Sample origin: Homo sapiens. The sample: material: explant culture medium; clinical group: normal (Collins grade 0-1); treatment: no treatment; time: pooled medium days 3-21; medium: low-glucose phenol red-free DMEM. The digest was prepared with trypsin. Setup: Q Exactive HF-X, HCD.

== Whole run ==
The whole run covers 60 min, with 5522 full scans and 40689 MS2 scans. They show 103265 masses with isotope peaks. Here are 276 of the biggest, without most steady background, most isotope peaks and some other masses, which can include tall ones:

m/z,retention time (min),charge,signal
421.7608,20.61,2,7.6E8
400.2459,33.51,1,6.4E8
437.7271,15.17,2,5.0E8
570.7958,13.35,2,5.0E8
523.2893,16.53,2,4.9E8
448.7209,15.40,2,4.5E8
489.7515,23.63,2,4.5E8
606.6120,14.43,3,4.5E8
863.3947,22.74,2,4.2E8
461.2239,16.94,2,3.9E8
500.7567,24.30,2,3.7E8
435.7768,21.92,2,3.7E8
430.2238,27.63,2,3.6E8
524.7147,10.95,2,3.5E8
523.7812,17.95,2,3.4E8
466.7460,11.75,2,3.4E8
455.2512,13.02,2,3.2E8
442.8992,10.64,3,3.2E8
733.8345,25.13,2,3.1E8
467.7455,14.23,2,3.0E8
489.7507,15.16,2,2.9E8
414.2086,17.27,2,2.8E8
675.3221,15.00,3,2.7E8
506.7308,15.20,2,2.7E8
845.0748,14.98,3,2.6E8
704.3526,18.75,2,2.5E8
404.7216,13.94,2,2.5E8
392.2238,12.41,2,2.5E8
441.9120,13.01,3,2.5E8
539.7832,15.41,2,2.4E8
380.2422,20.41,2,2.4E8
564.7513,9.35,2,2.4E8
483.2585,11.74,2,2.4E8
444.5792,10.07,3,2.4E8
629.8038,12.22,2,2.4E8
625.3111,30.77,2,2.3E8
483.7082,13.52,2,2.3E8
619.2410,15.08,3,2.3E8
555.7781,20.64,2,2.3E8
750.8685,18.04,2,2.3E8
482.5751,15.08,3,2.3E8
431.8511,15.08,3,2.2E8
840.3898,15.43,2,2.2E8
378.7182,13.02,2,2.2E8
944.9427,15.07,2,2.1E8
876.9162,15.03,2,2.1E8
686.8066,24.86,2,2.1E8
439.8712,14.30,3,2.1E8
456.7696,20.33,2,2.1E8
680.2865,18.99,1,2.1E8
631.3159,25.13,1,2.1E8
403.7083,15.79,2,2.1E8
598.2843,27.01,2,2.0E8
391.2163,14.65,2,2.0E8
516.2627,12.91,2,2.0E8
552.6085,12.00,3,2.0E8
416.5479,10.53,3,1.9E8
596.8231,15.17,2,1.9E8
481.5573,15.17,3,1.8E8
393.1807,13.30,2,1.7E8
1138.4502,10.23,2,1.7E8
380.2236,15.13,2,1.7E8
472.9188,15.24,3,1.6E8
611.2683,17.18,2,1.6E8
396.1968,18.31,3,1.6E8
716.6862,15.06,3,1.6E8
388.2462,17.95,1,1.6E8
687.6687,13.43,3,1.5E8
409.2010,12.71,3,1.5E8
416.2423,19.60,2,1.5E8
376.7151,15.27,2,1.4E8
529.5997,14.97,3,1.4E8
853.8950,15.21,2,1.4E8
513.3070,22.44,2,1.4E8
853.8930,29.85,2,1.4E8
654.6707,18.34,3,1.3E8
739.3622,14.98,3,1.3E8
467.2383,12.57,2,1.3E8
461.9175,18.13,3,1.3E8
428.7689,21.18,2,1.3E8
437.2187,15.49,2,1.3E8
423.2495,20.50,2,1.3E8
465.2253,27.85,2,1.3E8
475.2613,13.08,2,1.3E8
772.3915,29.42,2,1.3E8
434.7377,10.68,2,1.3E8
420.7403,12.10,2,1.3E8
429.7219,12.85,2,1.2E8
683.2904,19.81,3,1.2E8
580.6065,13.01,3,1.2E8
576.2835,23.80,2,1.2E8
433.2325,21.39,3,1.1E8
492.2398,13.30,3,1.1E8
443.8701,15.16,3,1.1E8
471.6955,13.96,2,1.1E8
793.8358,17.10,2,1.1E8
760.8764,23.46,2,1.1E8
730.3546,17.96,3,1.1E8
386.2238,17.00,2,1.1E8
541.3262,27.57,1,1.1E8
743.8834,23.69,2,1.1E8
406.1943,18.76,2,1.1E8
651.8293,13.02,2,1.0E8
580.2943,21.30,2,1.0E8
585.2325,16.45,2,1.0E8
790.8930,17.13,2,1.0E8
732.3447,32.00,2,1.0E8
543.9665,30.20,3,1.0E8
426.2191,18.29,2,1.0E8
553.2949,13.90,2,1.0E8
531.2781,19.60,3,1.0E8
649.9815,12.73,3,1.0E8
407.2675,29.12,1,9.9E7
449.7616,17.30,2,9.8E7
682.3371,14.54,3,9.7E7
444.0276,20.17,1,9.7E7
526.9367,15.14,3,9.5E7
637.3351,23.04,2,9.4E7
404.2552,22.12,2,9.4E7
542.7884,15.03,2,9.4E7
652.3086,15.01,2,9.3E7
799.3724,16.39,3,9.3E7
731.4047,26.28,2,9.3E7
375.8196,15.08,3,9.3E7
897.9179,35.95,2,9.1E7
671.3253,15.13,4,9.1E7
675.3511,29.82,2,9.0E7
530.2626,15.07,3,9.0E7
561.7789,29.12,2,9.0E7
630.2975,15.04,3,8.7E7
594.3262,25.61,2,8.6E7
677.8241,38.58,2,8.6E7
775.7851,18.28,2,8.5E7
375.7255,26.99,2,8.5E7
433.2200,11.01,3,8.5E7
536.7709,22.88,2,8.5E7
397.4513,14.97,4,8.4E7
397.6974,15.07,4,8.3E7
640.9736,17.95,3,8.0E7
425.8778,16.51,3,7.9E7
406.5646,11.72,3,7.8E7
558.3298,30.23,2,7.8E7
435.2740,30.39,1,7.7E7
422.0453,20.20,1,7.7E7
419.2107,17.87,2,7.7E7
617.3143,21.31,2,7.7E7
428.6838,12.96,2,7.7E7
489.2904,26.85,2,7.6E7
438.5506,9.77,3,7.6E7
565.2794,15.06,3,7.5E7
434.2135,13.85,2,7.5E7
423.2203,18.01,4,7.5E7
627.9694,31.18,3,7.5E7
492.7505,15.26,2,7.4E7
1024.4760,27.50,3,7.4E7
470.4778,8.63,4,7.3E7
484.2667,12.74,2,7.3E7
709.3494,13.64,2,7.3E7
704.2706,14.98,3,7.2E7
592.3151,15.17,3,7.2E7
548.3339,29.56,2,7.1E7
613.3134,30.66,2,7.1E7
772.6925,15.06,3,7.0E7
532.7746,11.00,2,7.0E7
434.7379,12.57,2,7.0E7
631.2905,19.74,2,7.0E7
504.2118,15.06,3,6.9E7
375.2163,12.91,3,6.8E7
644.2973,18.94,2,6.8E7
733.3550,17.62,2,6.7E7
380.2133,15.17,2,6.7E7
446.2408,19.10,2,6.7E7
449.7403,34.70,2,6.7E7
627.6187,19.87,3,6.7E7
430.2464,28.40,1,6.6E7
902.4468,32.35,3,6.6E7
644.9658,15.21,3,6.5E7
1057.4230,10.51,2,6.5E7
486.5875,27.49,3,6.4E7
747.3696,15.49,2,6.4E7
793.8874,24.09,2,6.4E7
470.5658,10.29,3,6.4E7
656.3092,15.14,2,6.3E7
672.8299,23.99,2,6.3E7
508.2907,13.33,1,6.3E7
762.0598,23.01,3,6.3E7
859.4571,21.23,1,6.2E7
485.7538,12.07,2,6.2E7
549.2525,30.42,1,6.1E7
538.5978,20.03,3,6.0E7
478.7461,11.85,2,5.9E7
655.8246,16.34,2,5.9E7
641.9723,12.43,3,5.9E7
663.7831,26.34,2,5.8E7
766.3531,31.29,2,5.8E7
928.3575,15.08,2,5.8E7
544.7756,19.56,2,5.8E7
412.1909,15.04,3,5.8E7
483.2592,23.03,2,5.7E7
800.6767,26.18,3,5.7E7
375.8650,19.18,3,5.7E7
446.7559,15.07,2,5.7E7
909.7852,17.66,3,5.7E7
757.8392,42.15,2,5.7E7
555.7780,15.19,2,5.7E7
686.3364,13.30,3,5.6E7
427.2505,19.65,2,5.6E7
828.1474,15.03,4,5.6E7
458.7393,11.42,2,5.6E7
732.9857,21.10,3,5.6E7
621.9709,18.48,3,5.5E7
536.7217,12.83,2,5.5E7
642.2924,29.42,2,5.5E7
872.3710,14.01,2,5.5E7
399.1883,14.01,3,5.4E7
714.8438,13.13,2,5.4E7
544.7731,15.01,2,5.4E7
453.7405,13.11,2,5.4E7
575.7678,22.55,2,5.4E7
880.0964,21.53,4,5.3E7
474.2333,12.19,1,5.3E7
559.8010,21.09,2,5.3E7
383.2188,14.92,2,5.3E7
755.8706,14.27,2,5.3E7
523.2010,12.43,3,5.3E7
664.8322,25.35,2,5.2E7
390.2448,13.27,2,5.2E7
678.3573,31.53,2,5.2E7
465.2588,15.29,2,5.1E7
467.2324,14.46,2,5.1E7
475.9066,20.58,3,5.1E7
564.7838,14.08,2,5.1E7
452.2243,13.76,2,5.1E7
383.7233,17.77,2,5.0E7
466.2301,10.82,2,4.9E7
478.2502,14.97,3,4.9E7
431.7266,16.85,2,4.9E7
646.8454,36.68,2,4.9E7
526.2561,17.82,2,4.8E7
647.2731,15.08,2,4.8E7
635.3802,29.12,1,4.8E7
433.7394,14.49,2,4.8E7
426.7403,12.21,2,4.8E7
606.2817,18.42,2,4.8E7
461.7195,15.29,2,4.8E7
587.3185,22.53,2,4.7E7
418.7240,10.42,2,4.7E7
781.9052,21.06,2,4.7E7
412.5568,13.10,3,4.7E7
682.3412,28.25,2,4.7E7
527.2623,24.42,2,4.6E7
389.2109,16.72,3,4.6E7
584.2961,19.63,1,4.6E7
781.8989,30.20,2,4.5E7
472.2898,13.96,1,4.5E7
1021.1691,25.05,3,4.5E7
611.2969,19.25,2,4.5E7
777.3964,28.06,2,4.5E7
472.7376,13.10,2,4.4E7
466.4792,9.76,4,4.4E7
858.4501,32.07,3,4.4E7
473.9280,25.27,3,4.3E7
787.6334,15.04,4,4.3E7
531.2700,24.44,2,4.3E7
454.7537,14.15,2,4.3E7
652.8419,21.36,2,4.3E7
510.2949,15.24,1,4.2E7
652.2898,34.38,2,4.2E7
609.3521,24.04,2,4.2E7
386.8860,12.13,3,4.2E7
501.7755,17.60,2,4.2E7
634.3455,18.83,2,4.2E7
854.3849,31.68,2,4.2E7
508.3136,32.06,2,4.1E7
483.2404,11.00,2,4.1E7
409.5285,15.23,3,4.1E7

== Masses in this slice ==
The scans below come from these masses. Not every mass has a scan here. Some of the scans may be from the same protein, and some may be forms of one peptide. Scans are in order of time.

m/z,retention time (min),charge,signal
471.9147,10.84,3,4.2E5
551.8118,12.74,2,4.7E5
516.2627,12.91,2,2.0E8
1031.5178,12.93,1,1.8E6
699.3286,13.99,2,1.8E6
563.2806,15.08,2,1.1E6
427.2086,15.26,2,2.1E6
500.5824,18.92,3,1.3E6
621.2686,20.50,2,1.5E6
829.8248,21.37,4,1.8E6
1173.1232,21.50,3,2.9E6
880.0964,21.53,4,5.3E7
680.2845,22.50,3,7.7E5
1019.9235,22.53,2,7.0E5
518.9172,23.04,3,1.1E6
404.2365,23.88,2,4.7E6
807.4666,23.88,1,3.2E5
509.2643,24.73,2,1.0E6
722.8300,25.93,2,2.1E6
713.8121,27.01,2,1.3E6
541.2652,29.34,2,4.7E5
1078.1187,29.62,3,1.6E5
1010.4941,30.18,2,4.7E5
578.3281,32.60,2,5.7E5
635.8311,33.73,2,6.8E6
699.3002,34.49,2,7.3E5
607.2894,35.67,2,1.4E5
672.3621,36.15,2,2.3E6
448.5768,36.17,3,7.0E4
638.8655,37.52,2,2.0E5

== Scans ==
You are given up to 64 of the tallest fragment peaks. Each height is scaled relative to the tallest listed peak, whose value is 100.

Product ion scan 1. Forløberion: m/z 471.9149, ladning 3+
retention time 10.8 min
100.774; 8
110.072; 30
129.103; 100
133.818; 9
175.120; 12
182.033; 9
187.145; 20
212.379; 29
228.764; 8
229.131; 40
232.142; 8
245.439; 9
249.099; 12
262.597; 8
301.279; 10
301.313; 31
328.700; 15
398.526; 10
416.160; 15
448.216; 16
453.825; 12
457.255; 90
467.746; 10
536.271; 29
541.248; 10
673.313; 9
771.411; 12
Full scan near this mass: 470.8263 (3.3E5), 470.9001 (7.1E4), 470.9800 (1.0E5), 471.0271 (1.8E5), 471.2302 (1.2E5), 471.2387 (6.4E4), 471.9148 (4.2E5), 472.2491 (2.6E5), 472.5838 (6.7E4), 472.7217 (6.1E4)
Peptide call: LTQHYDAKPQGR 99%
Annotation:
175.120 y1
232.142 y2
457.255 y4
229.131 y4 2+
328.700 y6 2+
771.411 y7
467.746 y8 2+
536.271 y9 2+
187.145 a2
416.160 int HYD
110.072 H immonium

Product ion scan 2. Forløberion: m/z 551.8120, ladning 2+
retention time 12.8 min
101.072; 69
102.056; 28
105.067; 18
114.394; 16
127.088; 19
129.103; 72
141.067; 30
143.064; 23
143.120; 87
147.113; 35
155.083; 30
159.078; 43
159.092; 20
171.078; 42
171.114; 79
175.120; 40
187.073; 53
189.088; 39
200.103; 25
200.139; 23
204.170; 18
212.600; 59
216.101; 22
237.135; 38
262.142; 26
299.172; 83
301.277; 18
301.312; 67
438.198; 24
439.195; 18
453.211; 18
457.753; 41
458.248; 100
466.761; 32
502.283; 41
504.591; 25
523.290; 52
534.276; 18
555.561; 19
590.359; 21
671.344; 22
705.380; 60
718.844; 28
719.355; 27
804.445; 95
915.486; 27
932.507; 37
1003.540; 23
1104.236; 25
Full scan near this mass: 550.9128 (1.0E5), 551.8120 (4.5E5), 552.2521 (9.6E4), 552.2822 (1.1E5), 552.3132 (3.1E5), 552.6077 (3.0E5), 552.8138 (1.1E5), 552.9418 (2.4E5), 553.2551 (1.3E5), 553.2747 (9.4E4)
Peptide call: VAQVDSLKDK 99%
Annotation:
147.113 y1
262.142 y2
590.359 y5
705.380 y6
804.445 y7
932.507 y8
466.761 y8 2+
1003.540 y9
502.283 y9 2+
171.114 b2
299.172 b3
129.103 y1-H2O
915.486 y8-NH3
457.753 y8-H2O 2+
458.248 y8-NH3 2+
143.120 a2
200.103 int AQ
101.072 Q immonium

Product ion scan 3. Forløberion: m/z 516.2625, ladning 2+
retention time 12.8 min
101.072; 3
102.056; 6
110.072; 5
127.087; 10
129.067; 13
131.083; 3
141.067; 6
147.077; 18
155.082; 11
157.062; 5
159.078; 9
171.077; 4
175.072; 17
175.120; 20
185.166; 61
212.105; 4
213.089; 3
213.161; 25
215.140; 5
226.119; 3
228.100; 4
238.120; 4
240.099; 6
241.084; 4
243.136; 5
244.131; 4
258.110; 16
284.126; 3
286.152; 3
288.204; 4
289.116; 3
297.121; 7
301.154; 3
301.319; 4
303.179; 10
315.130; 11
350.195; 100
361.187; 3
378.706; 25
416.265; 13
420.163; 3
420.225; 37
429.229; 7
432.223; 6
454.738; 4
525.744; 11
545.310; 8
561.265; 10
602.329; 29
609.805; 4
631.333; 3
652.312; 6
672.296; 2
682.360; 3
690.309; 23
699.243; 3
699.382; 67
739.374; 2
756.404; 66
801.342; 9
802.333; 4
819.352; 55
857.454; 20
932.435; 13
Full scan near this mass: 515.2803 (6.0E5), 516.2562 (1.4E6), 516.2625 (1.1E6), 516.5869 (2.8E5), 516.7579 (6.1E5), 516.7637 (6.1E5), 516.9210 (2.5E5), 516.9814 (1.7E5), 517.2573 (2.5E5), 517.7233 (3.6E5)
Peptide call: SSTGPGEQLR 99%
Annotation:
175.120 y1
288.204 y2
416.265 y3
545.310 y4
602.329 y5
699.382 y6
350.195 y6 2+
756.404 y7
378.706 y7 2+
857.454 y8
429.229 y8 2+
175.072 b2
682.360 y6-NH3
739.374 y7-NH3
420.225 y8-H2O 2+
157.062 b2-H2O
258.110 b3-H2O
315.130 b4-H2O
147.077 a2
127.087 int GP-CO
131.083 int TG-CO
141.067 int TG-H2O
155.082 int GP
159.078 int TG
212.105 int GPG
284.126 int PGE
101.072 Q immonium
102.056 E immonium

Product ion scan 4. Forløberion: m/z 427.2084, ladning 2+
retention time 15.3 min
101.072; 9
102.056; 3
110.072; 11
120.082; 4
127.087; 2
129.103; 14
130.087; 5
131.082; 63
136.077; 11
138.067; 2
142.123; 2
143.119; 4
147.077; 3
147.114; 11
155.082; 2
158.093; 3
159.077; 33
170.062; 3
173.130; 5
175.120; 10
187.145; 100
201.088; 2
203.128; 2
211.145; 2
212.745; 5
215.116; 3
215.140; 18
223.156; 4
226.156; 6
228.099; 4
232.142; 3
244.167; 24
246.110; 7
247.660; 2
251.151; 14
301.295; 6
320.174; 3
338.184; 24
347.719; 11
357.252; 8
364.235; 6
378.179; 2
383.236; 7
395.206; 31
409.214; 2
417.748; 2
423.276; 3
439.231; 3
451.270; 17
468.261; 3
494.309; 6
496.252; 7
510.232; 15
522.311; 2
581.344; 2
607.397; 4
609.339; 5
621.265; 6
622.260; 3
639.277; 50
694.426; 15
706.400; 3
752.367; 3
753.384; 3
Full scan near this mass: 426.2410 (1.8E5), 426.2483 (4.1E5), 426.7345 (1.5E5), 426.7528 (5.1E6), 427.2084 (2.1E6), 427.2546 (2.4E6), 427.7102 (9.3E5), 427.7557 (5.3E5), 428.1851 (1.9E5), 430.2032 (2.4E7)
Peptide call: TLEDYGR 99%
Annotation:
175.120 y1
232.142 y2
395.206 y3
510.232 y4
639.277 y5
752.367 y6
215.140 b2
158.093 y1-NH3
215.116 y2-NH3
378.179 y3-NH3
621.265 y5-H2O
187.145 a2
102.056 E immonium
136.077 Y immonium

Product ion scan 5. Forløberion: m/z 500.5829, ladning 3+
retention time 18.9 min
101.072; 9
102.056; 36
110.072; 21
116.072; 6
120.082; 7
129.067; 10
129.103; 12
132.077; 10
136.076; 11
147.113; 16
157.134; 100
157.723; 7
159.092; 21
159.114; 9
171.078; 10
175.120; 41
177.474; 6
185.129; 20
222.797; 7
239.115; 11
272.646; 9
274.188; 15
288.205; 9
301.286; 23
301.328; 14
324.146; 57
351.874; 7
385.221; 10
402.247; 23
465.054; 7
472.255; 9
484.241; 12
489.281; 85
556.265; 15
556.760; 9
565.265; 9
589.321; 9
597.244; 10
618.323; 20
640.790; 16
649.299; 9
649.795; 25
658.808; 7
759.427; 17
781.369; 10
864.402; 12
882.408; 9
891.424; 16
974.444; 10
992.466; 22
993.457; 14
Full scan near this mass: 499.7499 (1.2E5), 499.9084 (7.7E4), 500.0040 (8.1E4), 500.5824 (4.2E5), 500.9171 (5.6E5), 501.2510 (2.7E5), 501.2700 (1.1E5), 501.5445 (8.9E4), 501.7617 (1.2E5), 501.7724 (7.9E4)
Peptide call: ALWHTGDTESQVR 99%
Annotation:
175.120 y1
274.188 y2
402.247 y3
489.281 y4
618.323 y5
891.424 y8
992.466 y9
565.265 y10 2+
185.129 b2
781.369 b7
882.408 b8
385.221 y3-NH3
472.255 y4-NH3
974.444 y9-H2O
556.265 y10-H2O 2+
556.760 y10-NH3 2+
649.299 y11-H2O 2+
649.795 y11-NH3 2+
864.402 b8-H2O
993.457 b9-H2O
157.134 a2
239.115 int HT
324.146 int WH
101.072 Q immonium
102.056 E immonium
110.072 H immonium
159.092 W immonium

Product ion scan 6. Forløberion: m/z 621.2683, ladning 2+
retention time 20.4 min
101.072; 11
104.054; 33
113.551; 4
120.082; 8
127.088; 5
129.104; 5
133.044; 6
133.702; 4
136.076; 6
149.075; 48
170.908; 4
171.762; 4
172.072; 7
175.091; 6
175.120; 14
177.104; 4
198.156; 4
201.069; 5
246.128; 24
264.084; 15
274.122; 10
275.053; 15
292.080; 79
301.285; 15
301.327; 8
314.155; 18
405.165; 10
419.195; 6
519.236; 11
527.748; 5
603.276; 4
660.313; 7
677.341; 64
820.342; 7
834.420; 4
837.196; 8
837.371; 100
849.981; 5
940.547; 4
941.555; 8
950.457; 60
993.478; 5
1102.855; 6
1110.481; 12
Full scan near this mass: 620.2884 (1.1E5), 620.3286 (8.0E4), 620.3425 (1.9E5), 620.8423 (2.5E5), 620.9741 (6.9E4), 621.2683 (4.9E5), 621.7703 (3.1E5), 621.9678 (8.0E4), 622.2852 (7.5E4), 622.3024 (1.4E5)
Peptide call: MC(cam)IC(cam)GPGYQR 99%
Annotation:
175.120 y1
677.341 y6
837.371 y7
950.457 y8
1110.481 y9
292.080 b2
405.165 b3
660.313 y6-NH3
820.342 y7-NH3
264.084 a2
246.128 int C(cam)I-CO
274.122 int C(cam)I
101.072 Q immonium
104.054 M immonium
133.044 C(cam) immonium
136.076 Y immonium

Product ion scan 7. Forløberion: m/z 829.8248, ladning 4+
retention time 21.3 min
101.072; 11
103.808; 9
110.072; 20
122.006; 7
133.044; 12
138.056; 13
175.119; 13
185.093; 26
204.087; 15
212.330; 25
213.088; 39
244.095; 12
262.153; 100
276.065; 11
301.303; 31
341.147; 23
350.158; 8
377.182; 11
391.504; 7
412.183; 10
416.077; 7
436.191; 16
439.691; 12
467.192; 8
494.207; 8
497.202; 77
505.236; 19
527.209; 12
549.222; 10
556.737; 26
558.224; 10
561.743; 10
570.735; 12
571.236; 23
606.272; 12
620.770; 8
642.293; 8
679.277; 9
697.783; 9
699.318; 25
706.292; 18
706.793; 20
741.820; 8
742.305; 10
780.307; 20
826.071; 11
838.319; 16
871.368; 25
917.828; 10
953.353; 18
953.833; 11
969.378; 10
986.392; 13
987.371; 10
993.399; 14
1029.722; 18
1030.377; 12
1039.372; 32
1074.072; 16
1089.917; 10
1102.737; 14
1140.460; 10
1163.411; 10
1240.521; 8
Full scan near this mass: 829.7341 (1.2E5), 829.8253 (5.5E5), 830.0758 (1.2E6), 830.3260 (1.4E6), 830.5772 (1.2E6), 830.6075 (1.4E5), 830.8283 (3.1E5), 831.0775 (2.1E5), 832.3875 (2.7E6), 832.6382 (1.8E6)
Peptide call: PDQADVDHDFVGDAC(cam)DSDQDQDGDGHQDSR 99%
Annotation:
175.119 y1
262.153 y2
377.182 y3
505.236 y4
642.293 y5
699.318 y6
350.158 y6 2+
871.368 y8
436.191 y8 2+
986.392 y9
679.277 y12 2+
780.307 y14 2+
917.828 y16 2+
953.353 y17 2+
1039.372 y19 2+
213.088 b2
341.147 b3
412.183 b4
527.209 b5
439.691 b8 2+
993.399 b9
497.202 b9 2+
1140.460 b10
570.735 b10 2+
706.292 b13 2+
741.820 b14 2+
969.378 y9-NH3
549.222 y10-NH3 2+
1030.377 y19-H2O 2+
697.783 b13-NH3 2+
185.093 a2
244.095 int DQ
276.065 int C(cam)D
467.192 int DVDH
101.072 Q immonium
110.072 H immonium
133.044 C(cam) immonium
706.793 b13 2+ isotope

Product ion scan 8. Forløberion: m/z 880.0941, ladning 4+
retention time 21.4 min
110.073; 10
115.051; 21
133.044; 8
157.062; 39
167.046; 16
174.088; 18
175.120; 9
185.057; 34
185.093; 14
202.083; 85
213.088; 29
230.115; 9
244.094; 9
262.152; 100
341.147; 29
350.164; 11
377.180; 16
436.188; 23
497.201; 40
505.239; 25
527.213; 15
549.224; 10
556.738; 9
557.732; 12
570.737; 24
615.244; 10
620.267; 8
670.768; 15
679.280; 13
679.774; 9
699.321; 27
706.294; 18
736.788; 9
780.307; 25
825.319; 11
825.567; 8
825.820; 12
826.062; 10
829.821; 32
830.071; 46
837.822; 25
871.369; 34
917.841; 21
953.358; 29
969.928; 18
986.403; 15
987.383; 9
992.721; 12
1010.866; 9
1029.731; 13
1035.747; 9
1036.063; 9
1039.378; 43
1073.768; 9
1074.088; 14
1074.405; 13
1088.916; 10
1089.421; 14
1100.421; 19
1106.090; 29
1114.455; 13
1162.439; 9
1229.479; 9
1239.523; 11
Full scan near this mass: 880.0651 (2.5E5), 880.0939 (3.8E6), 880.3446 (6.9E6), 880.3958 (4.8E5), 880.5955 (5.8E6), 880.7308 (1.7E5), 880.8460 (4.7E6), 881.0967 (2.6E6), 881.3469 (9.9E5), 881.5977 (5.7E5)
Against scan 7, this peptide measures about 201.08 Da heavier. Recurring here: scan 7's y8, y8 2+, y9, y12 2+, y14 2+, y16 2+, y17 2+ and y19 2+.
Peptide call: SNPDQADVDHDFVGDAC(cam)DSDQDQDGDGHQDSR 99%
Annotation:
175.120 y1
262.152 y2
377.180 y3
505.239 y4
699.321 y6
350.164 y6 2+
871.369 y8
436.188 y8 2+
986.403 y9
1114.455 y10
557.732 y10 2+
1229.479 y11
615.244 y11 2+
679.280 y12 2+
736.788 y13 2+
780.307 y14 2+
837.822 y15 2+
917.841 y16 2+
953.358 y17 2+
1010.866 y18 2+
1039.378 y19 2+
1088.916 y20 2+
1162.439 y21 2+
992.721 y27 3+
1106.090 y30 3+
829.821 y30 4+
202.083 b2
549.224 y10-NH3 2+
670.768 y12-NH3 2+
185.057 b2-NH3
174.088 a2
185.093 int PD-CO
213.088 int PD
244.094 int DQ
341.147 int PDQ
527.213 int PDQAD
110.073 H immonium
133.044 C(cam) immonium
830.071 y30 4+ isotope
1089.421 y20 2+ isotope

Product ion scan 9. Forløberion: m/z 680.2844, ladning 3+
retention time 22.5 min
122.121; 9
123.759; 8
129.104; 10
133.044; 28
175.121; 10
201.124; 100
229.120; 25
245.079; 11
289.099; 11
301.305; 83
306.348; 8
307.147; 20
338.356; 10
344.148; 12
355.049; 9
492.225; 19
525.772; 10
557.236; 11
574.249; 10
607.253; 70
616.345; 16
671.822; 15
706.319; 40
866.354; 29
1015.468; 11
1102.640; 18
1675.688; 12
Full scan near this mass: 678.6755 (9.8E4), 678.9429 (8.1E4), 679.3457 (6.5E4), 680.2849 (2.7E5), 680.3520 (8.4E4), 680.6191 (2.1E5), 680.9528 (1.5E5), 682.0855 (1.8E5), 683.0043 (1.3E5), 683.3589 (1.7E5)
Peptide call: DIDEC(cam)QQGNLC(cam)VN(deam)GQC(cam)K 90%
Annotation:
307.147 y2
492.225 y4
607.253 y5
706.319 y6
866.354 y7
229.120 b2
344.148 b3
129.104 y1-H2O
201.124 a2
245.079 int DE
289.099 int C(cam)Q
133.044 C(cam) immonium

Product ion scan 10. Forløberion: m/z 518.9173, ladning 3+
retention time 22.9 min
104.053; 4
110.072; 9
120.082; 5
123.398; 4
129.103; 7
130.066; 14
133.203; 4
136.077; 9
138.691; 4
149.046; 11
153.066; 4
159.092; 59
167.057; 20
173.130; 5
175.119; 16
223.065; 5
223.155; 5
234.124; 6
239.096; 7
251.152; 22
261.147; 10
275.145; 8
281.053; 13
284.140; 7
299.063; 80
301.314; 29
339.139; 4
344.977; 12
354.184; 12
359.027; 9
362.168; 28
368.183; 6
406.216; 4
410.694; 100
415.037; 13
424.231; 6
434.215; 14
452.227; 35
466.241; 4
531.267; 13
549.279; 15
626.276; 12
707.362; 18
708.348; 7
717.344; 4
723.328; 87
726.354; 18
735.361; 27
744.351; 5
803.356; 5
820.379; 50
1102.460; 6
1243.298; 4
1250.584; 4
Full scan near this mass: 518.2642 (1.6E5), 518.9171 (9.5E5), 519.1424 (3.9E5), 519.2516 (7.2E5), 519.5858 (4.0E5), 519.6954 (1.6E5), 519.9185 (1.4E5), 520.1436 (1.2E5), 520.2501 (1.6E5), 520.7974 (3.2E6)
Peptide call: LHGGSPWPPC(cam)QYR 99%
Annotation:
175.119 y1
466.241 y3
626.276 y4
723.328 y5
362.168 y5 2+
820.379 y6
410.694 y6 2+
251.152 b2
452.227 b5
549.279 b6
275.145 b6 2+
735.361 b7
368.183 b7 2+
803.356 y6-NH3
434.215 b5-H2O
531.267 b6-H2O
717.344 b7-H2O
223.155 a2
424.231 a5
707.362 a7
284.140 int PW
110.072 H immonium
136.077 Y immonium
159.092 W immonium

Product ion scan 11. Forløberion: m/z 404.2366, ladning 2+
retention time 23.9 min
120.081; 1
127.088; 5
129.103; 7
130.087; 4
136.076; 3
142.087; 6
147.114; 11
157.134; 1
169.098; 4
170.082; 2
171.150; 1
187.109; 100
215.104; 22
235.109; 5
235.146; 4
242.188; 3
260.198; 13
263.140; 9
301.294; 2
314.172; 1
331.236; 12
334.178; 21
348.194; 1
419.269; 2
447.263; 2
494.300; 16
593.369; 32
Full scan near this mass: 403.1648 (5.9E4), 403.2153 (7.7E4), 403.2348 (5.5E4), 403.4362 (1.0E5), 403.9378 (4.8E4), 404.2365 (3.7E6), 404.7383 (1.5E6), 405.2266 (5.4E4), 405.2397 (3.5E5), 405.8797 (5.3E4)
Peptide call: DVVYALK 99%
Annotation:
147.114 y1
260.198 y2
331.236 y3
494.300 y4
593.369 y5
215.104 b2
314.172 b3
129.103 y1-H2O
130.087 y1-NH3
242.188 y2-H2O
187.109 a2
235.109 int YA
235.146 int VY-CO
263.140 int VY
334.178 int VYA
348.194 int YAL
447.263 int VYAL
136.076 Y immonium

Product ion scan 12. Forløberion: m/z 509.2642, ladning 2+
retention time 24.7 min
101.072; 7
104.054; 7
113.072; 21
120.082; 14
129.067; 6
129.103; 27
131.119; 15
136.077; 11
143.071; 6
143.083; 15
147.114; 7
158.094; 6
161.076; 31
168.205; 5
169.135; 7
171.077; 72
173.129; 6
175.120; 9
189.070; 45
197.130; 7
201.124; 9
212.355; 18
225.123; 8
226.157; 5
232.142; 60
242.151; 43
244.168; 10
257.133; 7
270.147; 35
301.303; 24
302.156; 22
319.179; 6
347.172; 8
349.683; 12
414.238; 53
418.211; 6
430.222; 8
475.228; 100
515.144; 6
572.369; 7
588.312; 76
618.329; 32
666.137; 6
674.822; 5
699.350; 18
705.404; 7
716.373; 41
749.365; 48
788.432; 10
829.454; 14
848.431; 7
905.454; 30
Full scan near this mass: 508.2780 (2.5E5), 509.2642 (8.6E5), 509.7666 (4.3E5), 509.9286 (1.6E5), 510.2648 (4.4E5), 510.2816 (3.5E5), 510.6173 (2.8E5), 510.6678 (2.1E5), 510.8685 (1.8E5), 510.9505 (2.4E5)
Peptide call: GMLQLGADGR 99%
Annotation:
175.120 y1
232.142 y2
347.172 y3
418.211 y4
475.228 y5
588.312 y6
716.373 y7
829.454 y8
189.070 b2
302.156 b3
158.094 y1-NH3
699.350 y7-NH3
349.683 y7-H2O 2+
161.076 a2
129.067 int GA
242.151 int LQ
101.072 Q immonium
104.054 M immonium

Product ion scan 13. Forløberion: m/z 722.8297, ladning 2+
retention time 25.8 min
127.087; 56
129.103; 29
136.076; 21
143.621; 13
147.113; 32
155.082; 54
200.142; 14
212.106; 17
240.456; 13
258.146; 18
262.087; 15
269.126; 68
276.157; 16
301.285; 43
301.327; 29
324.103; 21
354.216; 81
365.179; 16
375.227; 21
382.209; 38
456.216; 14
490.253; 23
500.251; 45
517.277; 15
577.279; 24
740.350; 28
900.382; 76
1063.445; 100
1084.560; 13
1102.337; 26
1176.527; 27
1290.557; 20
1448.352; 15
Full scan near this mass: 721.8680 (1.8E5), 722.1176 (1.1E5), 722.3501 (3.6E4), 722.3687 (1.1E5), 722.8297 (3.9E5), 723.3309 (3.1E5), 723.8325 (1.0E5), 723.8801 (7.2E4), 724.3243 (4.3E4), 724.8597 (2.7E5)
Peptide call: GPNLYC(cam)YSDVEK 99%
Annotation:
147.113 y1
276.157 y2
375.227 y3
490.253 y4
577.279 y5
740.350 y6
900.382 y7
1063.445 y8
1176.527 y9
155.082 b2
269.126 b3
382.209 b4
129.103 y1-H2O
258.146 y2-H2O
127.087 a2
354.216 a4
212.106 int PN
324.103 int YC(cam)
136.076 Y immonium

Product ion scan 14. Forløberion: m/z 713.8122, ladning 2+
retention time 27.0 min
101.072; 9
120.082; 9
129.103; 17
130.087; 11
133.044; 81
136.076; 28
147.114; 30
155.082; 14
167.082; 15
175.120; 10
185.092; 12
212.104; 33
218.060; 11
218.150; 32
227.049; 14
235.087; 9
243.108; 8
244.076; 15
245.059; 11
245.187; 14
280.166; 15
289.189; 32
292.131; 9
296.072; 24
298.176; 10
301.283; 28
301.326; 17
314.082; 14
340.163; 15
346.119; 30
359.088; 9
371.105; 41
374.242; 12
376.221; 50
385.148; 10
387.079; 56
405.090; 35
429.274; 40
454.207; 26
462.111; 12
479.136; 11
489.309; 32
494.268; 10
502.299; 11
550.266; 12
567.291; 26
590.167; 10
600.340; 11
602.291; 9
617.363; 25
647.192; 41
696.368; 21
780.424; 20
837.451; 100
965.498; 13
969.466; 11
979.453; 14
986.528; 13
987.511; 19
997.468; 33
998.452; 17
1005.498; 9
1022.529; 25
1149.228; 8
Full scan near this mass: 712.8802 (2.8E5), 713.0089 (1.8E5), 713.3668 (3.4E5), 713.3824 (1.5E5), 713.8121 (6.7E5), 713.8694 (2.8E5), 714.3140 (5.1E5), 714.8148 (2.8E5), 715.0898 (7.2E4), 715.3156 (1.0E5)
Peptide call: C(pyrocam)TC(cam)GQGYQLSAAK 75%
Annotation:
147.114 y1
218.150 y2
289.189 y3
376.221 y4
489.309 y5
617.363 y6
780.424 y7
837.451 y8
965.498 y9
1022.529 y10
245.059 b2
405.090 b3
462.111 b4
590.167 b5
647.192 b6
129.103 y1-H2O
130.087 y1-NH3
600.340 y6-NH3
1005.498 y10-NH3
227.049 b2-H2O
387.079 b3-H2O
218.060 int C(cam)G
243.108 int GQG
292.131 int YQ
346.119 int C(cam)GQ
101.072 Q immonium
133.044 C(cam) immonium
136.076 Y immonium

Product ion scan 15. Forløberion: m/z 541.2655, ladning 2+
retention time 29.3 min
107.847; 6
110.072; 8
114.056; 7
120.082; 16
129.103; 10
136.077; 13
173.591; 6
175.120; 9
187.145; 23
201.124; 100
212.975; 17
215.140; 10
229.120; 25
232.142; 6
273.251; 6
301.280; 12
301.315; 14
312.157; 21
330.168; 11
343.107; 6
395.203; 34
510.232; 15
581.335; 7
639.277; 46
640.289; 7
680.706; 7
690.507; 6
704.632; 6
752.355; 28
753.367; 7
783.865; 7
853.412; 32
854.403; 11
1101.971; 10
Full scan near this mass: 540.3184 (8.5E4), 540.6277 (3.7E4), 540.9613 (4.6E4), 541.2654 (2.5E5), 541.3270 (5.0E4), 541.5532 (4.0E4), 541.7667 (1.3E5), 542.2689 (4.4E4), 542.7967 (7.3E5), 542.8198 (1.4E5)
Relative to scan 4, the neutral mass is about 228.11 Da heavier. Shared peaks include scan 4's y1, y2, y3, y4, y5 and y6.
Peptide call: DLTLEDYGR 99%
Annotation:
175.120 y1
232.142 y2
395.203 y3
510.232 y4
639.277 y5
752.355 y6
853.412 y7
229.120 b2
330.168 b3
312.157 b3-H2O
201.124 a2
187.145 int LT-CO
215.140 int LT
136.077 Y immonium

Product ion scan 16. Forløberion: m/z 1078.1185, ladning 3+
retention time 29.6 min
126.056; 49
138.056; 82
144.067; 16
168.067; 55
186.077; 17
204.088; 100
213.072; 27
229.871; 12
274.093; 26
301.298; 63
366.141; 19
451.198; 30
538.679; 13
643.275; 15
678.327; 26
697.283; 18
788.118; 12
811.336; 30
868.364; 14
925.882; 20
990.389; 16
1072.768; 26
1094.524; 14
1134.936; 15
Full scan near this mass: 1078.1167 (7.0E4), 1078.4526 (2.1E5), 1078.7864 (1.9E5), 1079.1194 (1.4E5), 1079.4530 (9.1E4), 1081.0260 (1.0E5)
Peptide call: C(cam)PPGFTQ(-nh3)HHTSC(cam)IDNNEC(cam)TSDINLC(cam)GSK 30%
Annotation:
451.198 y4
678.327 y6
1094.524 y10
697.283 b12 2+
811.336 b14 2+
868.364 b15 2+

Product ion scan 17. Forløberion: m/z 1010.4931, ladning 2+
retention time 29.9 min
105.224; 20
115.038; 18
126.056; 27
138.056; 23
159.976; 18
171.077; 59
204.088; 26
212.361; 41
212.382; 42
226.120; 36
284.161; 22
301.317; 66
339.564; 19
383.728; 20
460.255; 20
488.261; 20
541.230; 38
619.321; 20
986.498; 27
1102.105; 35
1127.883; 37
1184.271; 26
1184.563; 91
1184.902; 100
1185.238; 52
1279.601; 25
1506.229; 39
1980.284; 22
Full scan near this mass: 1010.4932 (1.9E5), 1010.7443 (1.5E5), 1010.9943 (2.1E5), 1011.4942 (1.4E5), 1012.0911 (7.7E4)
Peptide call: FVDSLIC(cam)NSSRSFMDLK as its M+1 isotope 40%
Annotation:
1184.563 y10
1279.601 b11
488.261 y4-H2O

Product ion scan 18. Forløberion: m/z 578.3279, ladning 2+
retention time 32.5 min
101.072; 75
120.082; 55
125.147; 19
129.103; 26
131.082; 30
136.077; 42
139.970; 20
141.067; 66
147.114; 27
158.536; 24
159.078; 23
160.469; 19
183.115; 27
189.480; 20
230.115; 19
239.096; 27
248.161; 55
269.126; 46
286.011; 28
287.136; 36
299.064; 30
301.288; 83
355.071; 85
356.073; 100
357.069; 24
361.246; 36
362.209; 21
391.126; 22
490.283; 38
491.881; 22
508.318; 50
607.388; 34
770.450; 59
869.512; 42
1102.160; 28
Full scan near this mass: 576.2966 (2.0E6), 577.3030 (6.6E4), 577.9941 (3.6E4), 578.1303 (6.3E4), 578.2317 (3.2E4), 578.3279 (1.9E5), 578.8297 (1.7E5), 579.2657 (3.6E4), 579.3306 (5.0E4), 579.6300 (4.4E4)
Peptide call: GTQVYVFLTK 99%
Annotation:
147.114 y1
248.161 y2
361.246 y3
508.318 y4
607.388 y5
770.450 y6
869.512 y7
159.078 b2
287.136 b3
129.103 y1-H2O
490.283 y8-H2O 2+
141.067 b2-H2O
269.126 b3-H2O
131.082 a2
230.115 int TQ
362.209 int VYV
101.072 Q immonium
120.082 F immonium
136.077 Y immonium

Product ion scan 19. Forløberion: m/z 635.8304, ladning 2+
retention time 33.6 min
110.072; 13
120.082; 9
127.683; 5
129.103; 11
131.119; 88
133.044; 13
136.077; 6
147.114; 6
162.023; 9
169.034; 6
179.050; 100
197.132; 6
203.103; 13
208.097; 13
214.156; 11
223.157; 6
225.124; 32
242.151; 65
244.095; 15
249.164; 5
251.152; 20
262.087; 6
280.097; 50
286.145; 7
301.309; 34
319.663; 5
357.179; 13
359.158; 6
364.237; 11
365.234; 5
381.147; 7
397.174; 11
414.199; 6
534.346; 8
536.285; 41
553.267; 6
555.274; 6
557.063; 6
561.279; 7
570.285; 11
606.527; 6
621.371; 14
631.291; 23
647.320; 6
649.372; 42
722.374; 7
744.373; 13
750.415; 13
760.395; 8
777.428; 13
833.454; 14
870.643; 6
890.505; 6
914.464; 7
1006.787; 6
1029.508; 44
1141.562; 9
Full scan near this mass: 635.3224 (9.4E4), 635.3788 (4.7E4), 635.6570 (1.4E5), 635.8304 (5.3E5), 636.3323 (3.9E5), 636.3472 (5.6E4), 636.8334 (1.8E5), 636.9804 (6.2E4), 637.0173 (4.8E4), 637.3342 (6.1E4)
Peptide call: LQDGLLHITTC(cam) 99%
Annotation:
179.050 y1
280.097 y2
381.147 y3
631.291 y5
744.373 y6
1029.508 y9
242.151 b2
357.179 b3
414.199 b4
777.428 b7
890.505 b8
262.087 y2-H2O
570.285 y10-H2O 2+
225.124 b2-NH3
397.174 b4-NH3
760.395 b7-NH3
214.156 a2
203.103 int TT
223.157 int LH-CO
244.095 int QD
251.152 int LH
364.237 int LLH
110.072 H immonium
133.044 C(cam) immonium

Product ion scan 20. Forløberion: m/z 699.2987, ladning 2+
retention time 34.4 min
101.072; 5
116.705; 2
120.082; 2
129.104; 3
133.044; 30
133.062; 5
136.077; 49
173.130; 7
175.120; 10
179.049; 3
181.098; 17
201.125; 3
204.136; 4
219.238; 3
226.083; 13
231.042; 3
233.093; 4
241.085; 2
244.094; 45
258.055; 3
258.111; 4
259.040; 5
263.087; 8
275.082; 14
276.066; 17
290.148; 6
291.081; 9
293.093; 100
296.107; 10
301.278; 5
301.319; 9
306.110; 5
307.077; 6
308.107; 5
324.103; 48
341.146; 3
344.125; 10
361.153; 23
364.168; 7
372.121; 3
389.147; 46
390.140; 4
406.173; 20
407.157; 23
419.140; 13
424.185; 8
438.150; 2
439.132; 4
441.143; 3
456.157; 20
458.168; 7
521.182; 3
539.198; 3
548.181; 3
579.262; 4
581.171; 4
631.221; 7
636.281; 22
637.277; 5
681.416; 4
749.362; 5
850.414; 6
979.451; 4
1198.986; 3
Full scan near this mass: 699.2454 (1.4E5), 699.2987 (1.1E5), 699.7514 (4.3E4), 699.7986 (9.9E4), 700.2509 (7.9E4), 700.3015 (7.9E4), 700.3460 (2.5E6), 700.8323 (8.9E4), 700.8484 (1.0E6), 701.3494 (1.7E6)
Peptide call: C(pyrocam)FQETIGSQC(cam)GK 40%
Annotation:
204.136 y2
364.168 y3
579.262 y5
636.281 y6
749.362 y7
850.414 y8
979.451 y9
291.081 b2
419.140 b3
548.181 b4
129.104 y1-H2O
631.221 b5-H2O
263.087 a2
101.072 Q immonium
120.082 F immonium
133.044 C(cam) immonium

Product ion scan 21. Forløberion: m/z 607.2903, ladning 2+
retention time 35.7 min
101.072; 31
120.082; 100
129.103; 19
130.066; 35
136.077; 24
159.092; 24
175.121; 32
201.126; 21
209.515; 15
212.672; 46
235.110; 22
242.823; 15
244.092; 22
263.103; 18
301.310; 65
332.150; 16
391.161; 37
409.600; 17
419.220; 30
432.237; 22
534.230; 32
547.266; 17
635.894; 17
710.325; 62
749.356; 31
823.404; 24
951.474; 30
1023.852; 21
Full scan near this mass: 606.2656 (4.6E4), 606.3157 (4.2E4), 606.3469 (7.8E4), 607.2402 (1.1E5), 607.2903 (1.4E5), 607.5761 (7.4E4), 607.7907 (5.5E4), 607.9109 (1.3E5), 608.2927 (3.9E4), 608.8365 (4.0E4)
Peptide call: FDQLYDAWR 99%
Annotation:
175.121 y1
432.237 y3
547.266 y4
710.325 y5
823.404 y6
951.474 y7
263.103 b2
391.161 b3
235.110 a2
244.092 int DQ
101.072 Q immonium
120.082 F immonium
136.077 Y immonium
159.092 W immonium

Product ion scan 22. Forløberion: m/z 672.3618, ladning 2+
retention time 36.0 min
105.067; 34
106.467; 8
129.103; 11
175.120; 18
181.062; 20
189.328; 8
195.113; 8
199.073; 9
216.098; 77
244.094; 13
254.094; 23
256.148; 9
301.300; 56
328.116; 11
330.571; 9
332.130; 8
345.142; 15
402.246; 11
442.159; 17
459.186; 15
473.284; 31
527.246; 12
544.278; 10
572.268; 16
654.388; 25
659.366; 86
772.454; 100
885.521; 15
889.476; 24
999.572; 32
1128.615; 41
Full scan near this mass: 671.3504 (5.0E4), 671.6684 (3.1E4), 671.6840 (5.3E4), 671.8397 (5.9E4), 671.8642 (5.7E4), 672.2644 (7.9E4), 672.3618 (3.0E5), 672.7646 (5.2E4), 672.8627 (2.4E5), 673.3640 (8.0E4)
Peptide call: SQENIIWANLR 99%
Annotation:
175.120 y1
402.246 y3
473.284 y4
659.366 y5
772.454 y6
885.521 y7
999.572 y8
1128.615 y9
216.098 b2
345.142 b3
459.186 b4
572.268 b5
199.073 b2-NH3
328.116 b3-NH3
442.159 b4-NH3
544.278 a5
244.094 int EN

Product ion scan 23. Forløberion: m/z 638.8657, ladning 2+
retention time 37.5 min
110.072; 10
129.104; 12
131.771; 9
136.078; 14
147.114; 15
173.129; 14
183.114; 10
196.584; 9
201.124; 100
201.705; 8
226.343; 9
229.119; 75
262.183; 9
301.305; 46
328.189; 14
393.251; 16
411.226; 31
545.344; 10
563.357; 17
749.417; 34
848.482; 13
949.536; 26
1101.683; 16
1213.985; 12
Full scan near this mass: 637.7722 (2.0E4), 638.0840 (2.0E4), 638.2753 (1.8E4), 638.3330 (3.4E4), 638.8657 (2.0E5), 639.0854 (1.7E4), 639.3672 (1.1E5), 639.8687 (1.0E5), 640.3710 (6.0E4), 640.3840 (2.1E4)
Peptide call: DIVTVAN(deam)AVFVK 98%
Annotation:
147.114 y1
393.251 y3
563.357 y5
749.417 y7
848.482 y8
949.536 y9
229.119 b2
328.189 b3
129.104 y1-H2O
411.226 b4-H2O
201.124 a2

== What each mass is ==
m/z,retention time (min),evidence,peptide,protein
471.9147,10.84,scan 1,LTQHYDAKPQGR,ANG
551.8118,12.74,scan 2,VAQVDSLKDK,CYTL1
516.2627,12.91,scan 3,SSTGPGEQLR,COMP
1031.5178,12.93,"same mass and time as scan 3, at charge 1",SSTGPGEQLR,COMP
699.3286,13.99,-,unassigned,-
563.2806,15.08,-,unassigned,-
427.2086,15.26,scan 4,TLEDYGR,HAPLN1
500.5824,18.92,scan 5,ALWHTGDTESQVR,COMP
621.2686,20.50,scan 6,MC(cam)IC(cam)GPGYQR,FBN1
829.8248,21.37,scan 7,PDQADVDHDFVGDAC(cam)DSDQDQDGDGHQDSR,COMP
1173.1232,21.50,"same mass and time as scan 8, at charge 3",SNPDQADVDHDFVGDAC(cam)DSDQDQDGDGHQDSR,COMP
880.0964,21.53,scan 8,SNPDQADVDHDFVGDAC(cam)DSDQDQDGDGHQDSR,COMP
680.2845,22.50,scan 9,DIDEC(cam)QQGNLC(cam)VN(deam)GQC(cam)K,LTBP1
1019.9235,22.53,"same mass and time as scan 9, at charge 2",DIDEC(cam)QQGNLC(cam)VN(deam)GQC(cam)K,LTBP1
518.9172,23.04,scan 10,LHGGSPWPPC(cam)QYR,ANG
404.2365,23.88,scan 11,DVVYALK,H4C1
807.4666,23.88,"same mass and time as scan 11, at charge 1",DVVYALK,H4C1
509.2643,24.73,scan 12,GMLQLGADGR,SERPINE2
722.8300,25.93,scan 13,GPNLYC(cam)YSDVEK,HPX
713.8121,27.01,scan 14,C(pyrocam)TC(cam)GQGYQLSAAK (uncertain),"LTBP1, if the peptide is right"
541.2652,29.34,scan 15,DLTLEDYGR,HAPLN1
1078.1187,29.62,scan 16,C(cam)PPGFTQ(-nh3)HHTSC(cam)IDNNEC(cam)TSDINLC(cam)GSK (only a guess),"FBN1, if the peptide is right"
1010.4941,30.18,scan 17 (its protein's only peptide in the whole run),FVDSLIC(cam)NSSRSFMDLK as its M+1 isotope (only a guess),"NIF3L1, if the peptide is right (rests on one peptide)"
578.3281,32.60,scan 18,GTQVYVFLTK,HPX
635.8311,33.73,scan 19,LQDGLLHITTC(cam),TIMP1
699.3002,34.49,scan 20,C(pyrocam)FQETIGSQC(cam)GK (only a guess),"LTBP1, if the peptide is right"
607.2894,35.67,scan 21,FDQLYDAWR,HAPLN1
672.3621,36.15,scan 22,SQENIIWANLR,COMP
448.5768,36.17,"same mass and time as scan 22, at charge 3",SQENIIWANLR,COMP
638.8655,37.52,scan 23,DIVTVAN(deam)AVFVK,SERPINE2

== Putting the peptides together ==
- Scans 1 and 10: 2 peptides of Angiogenin (ANG, P03950). These scans cover residues 34-45 and 107-119 of its 147 residues.
- Scans 3, 5, 7, 8 and 22: 5 peptides of Cartilage oligomeric matrix protein (COMP, P49747). These scans cover residues 414-445, 642-651, 653-665 and 728-738 of its 757 residues.
- Scans 4, 15 and 21: 3 peptides of Hyaluronan and proteoglycan link protein 1 (HAPLN1, P10915). These scans cover residues 128-136 and 191-199 of its 354 residues.
- Scans 12 and 23: 2 peptides of Glia-derived nexin (SERPINE2, P07093). These scans cover residues 63-72 and 106-117 of its 398 residues.
- Scans 13 and 18: 2 peptides of Hemopexin (HPX, P02790). These scans cover residues 323-332 and 430-441 of its 462 residues.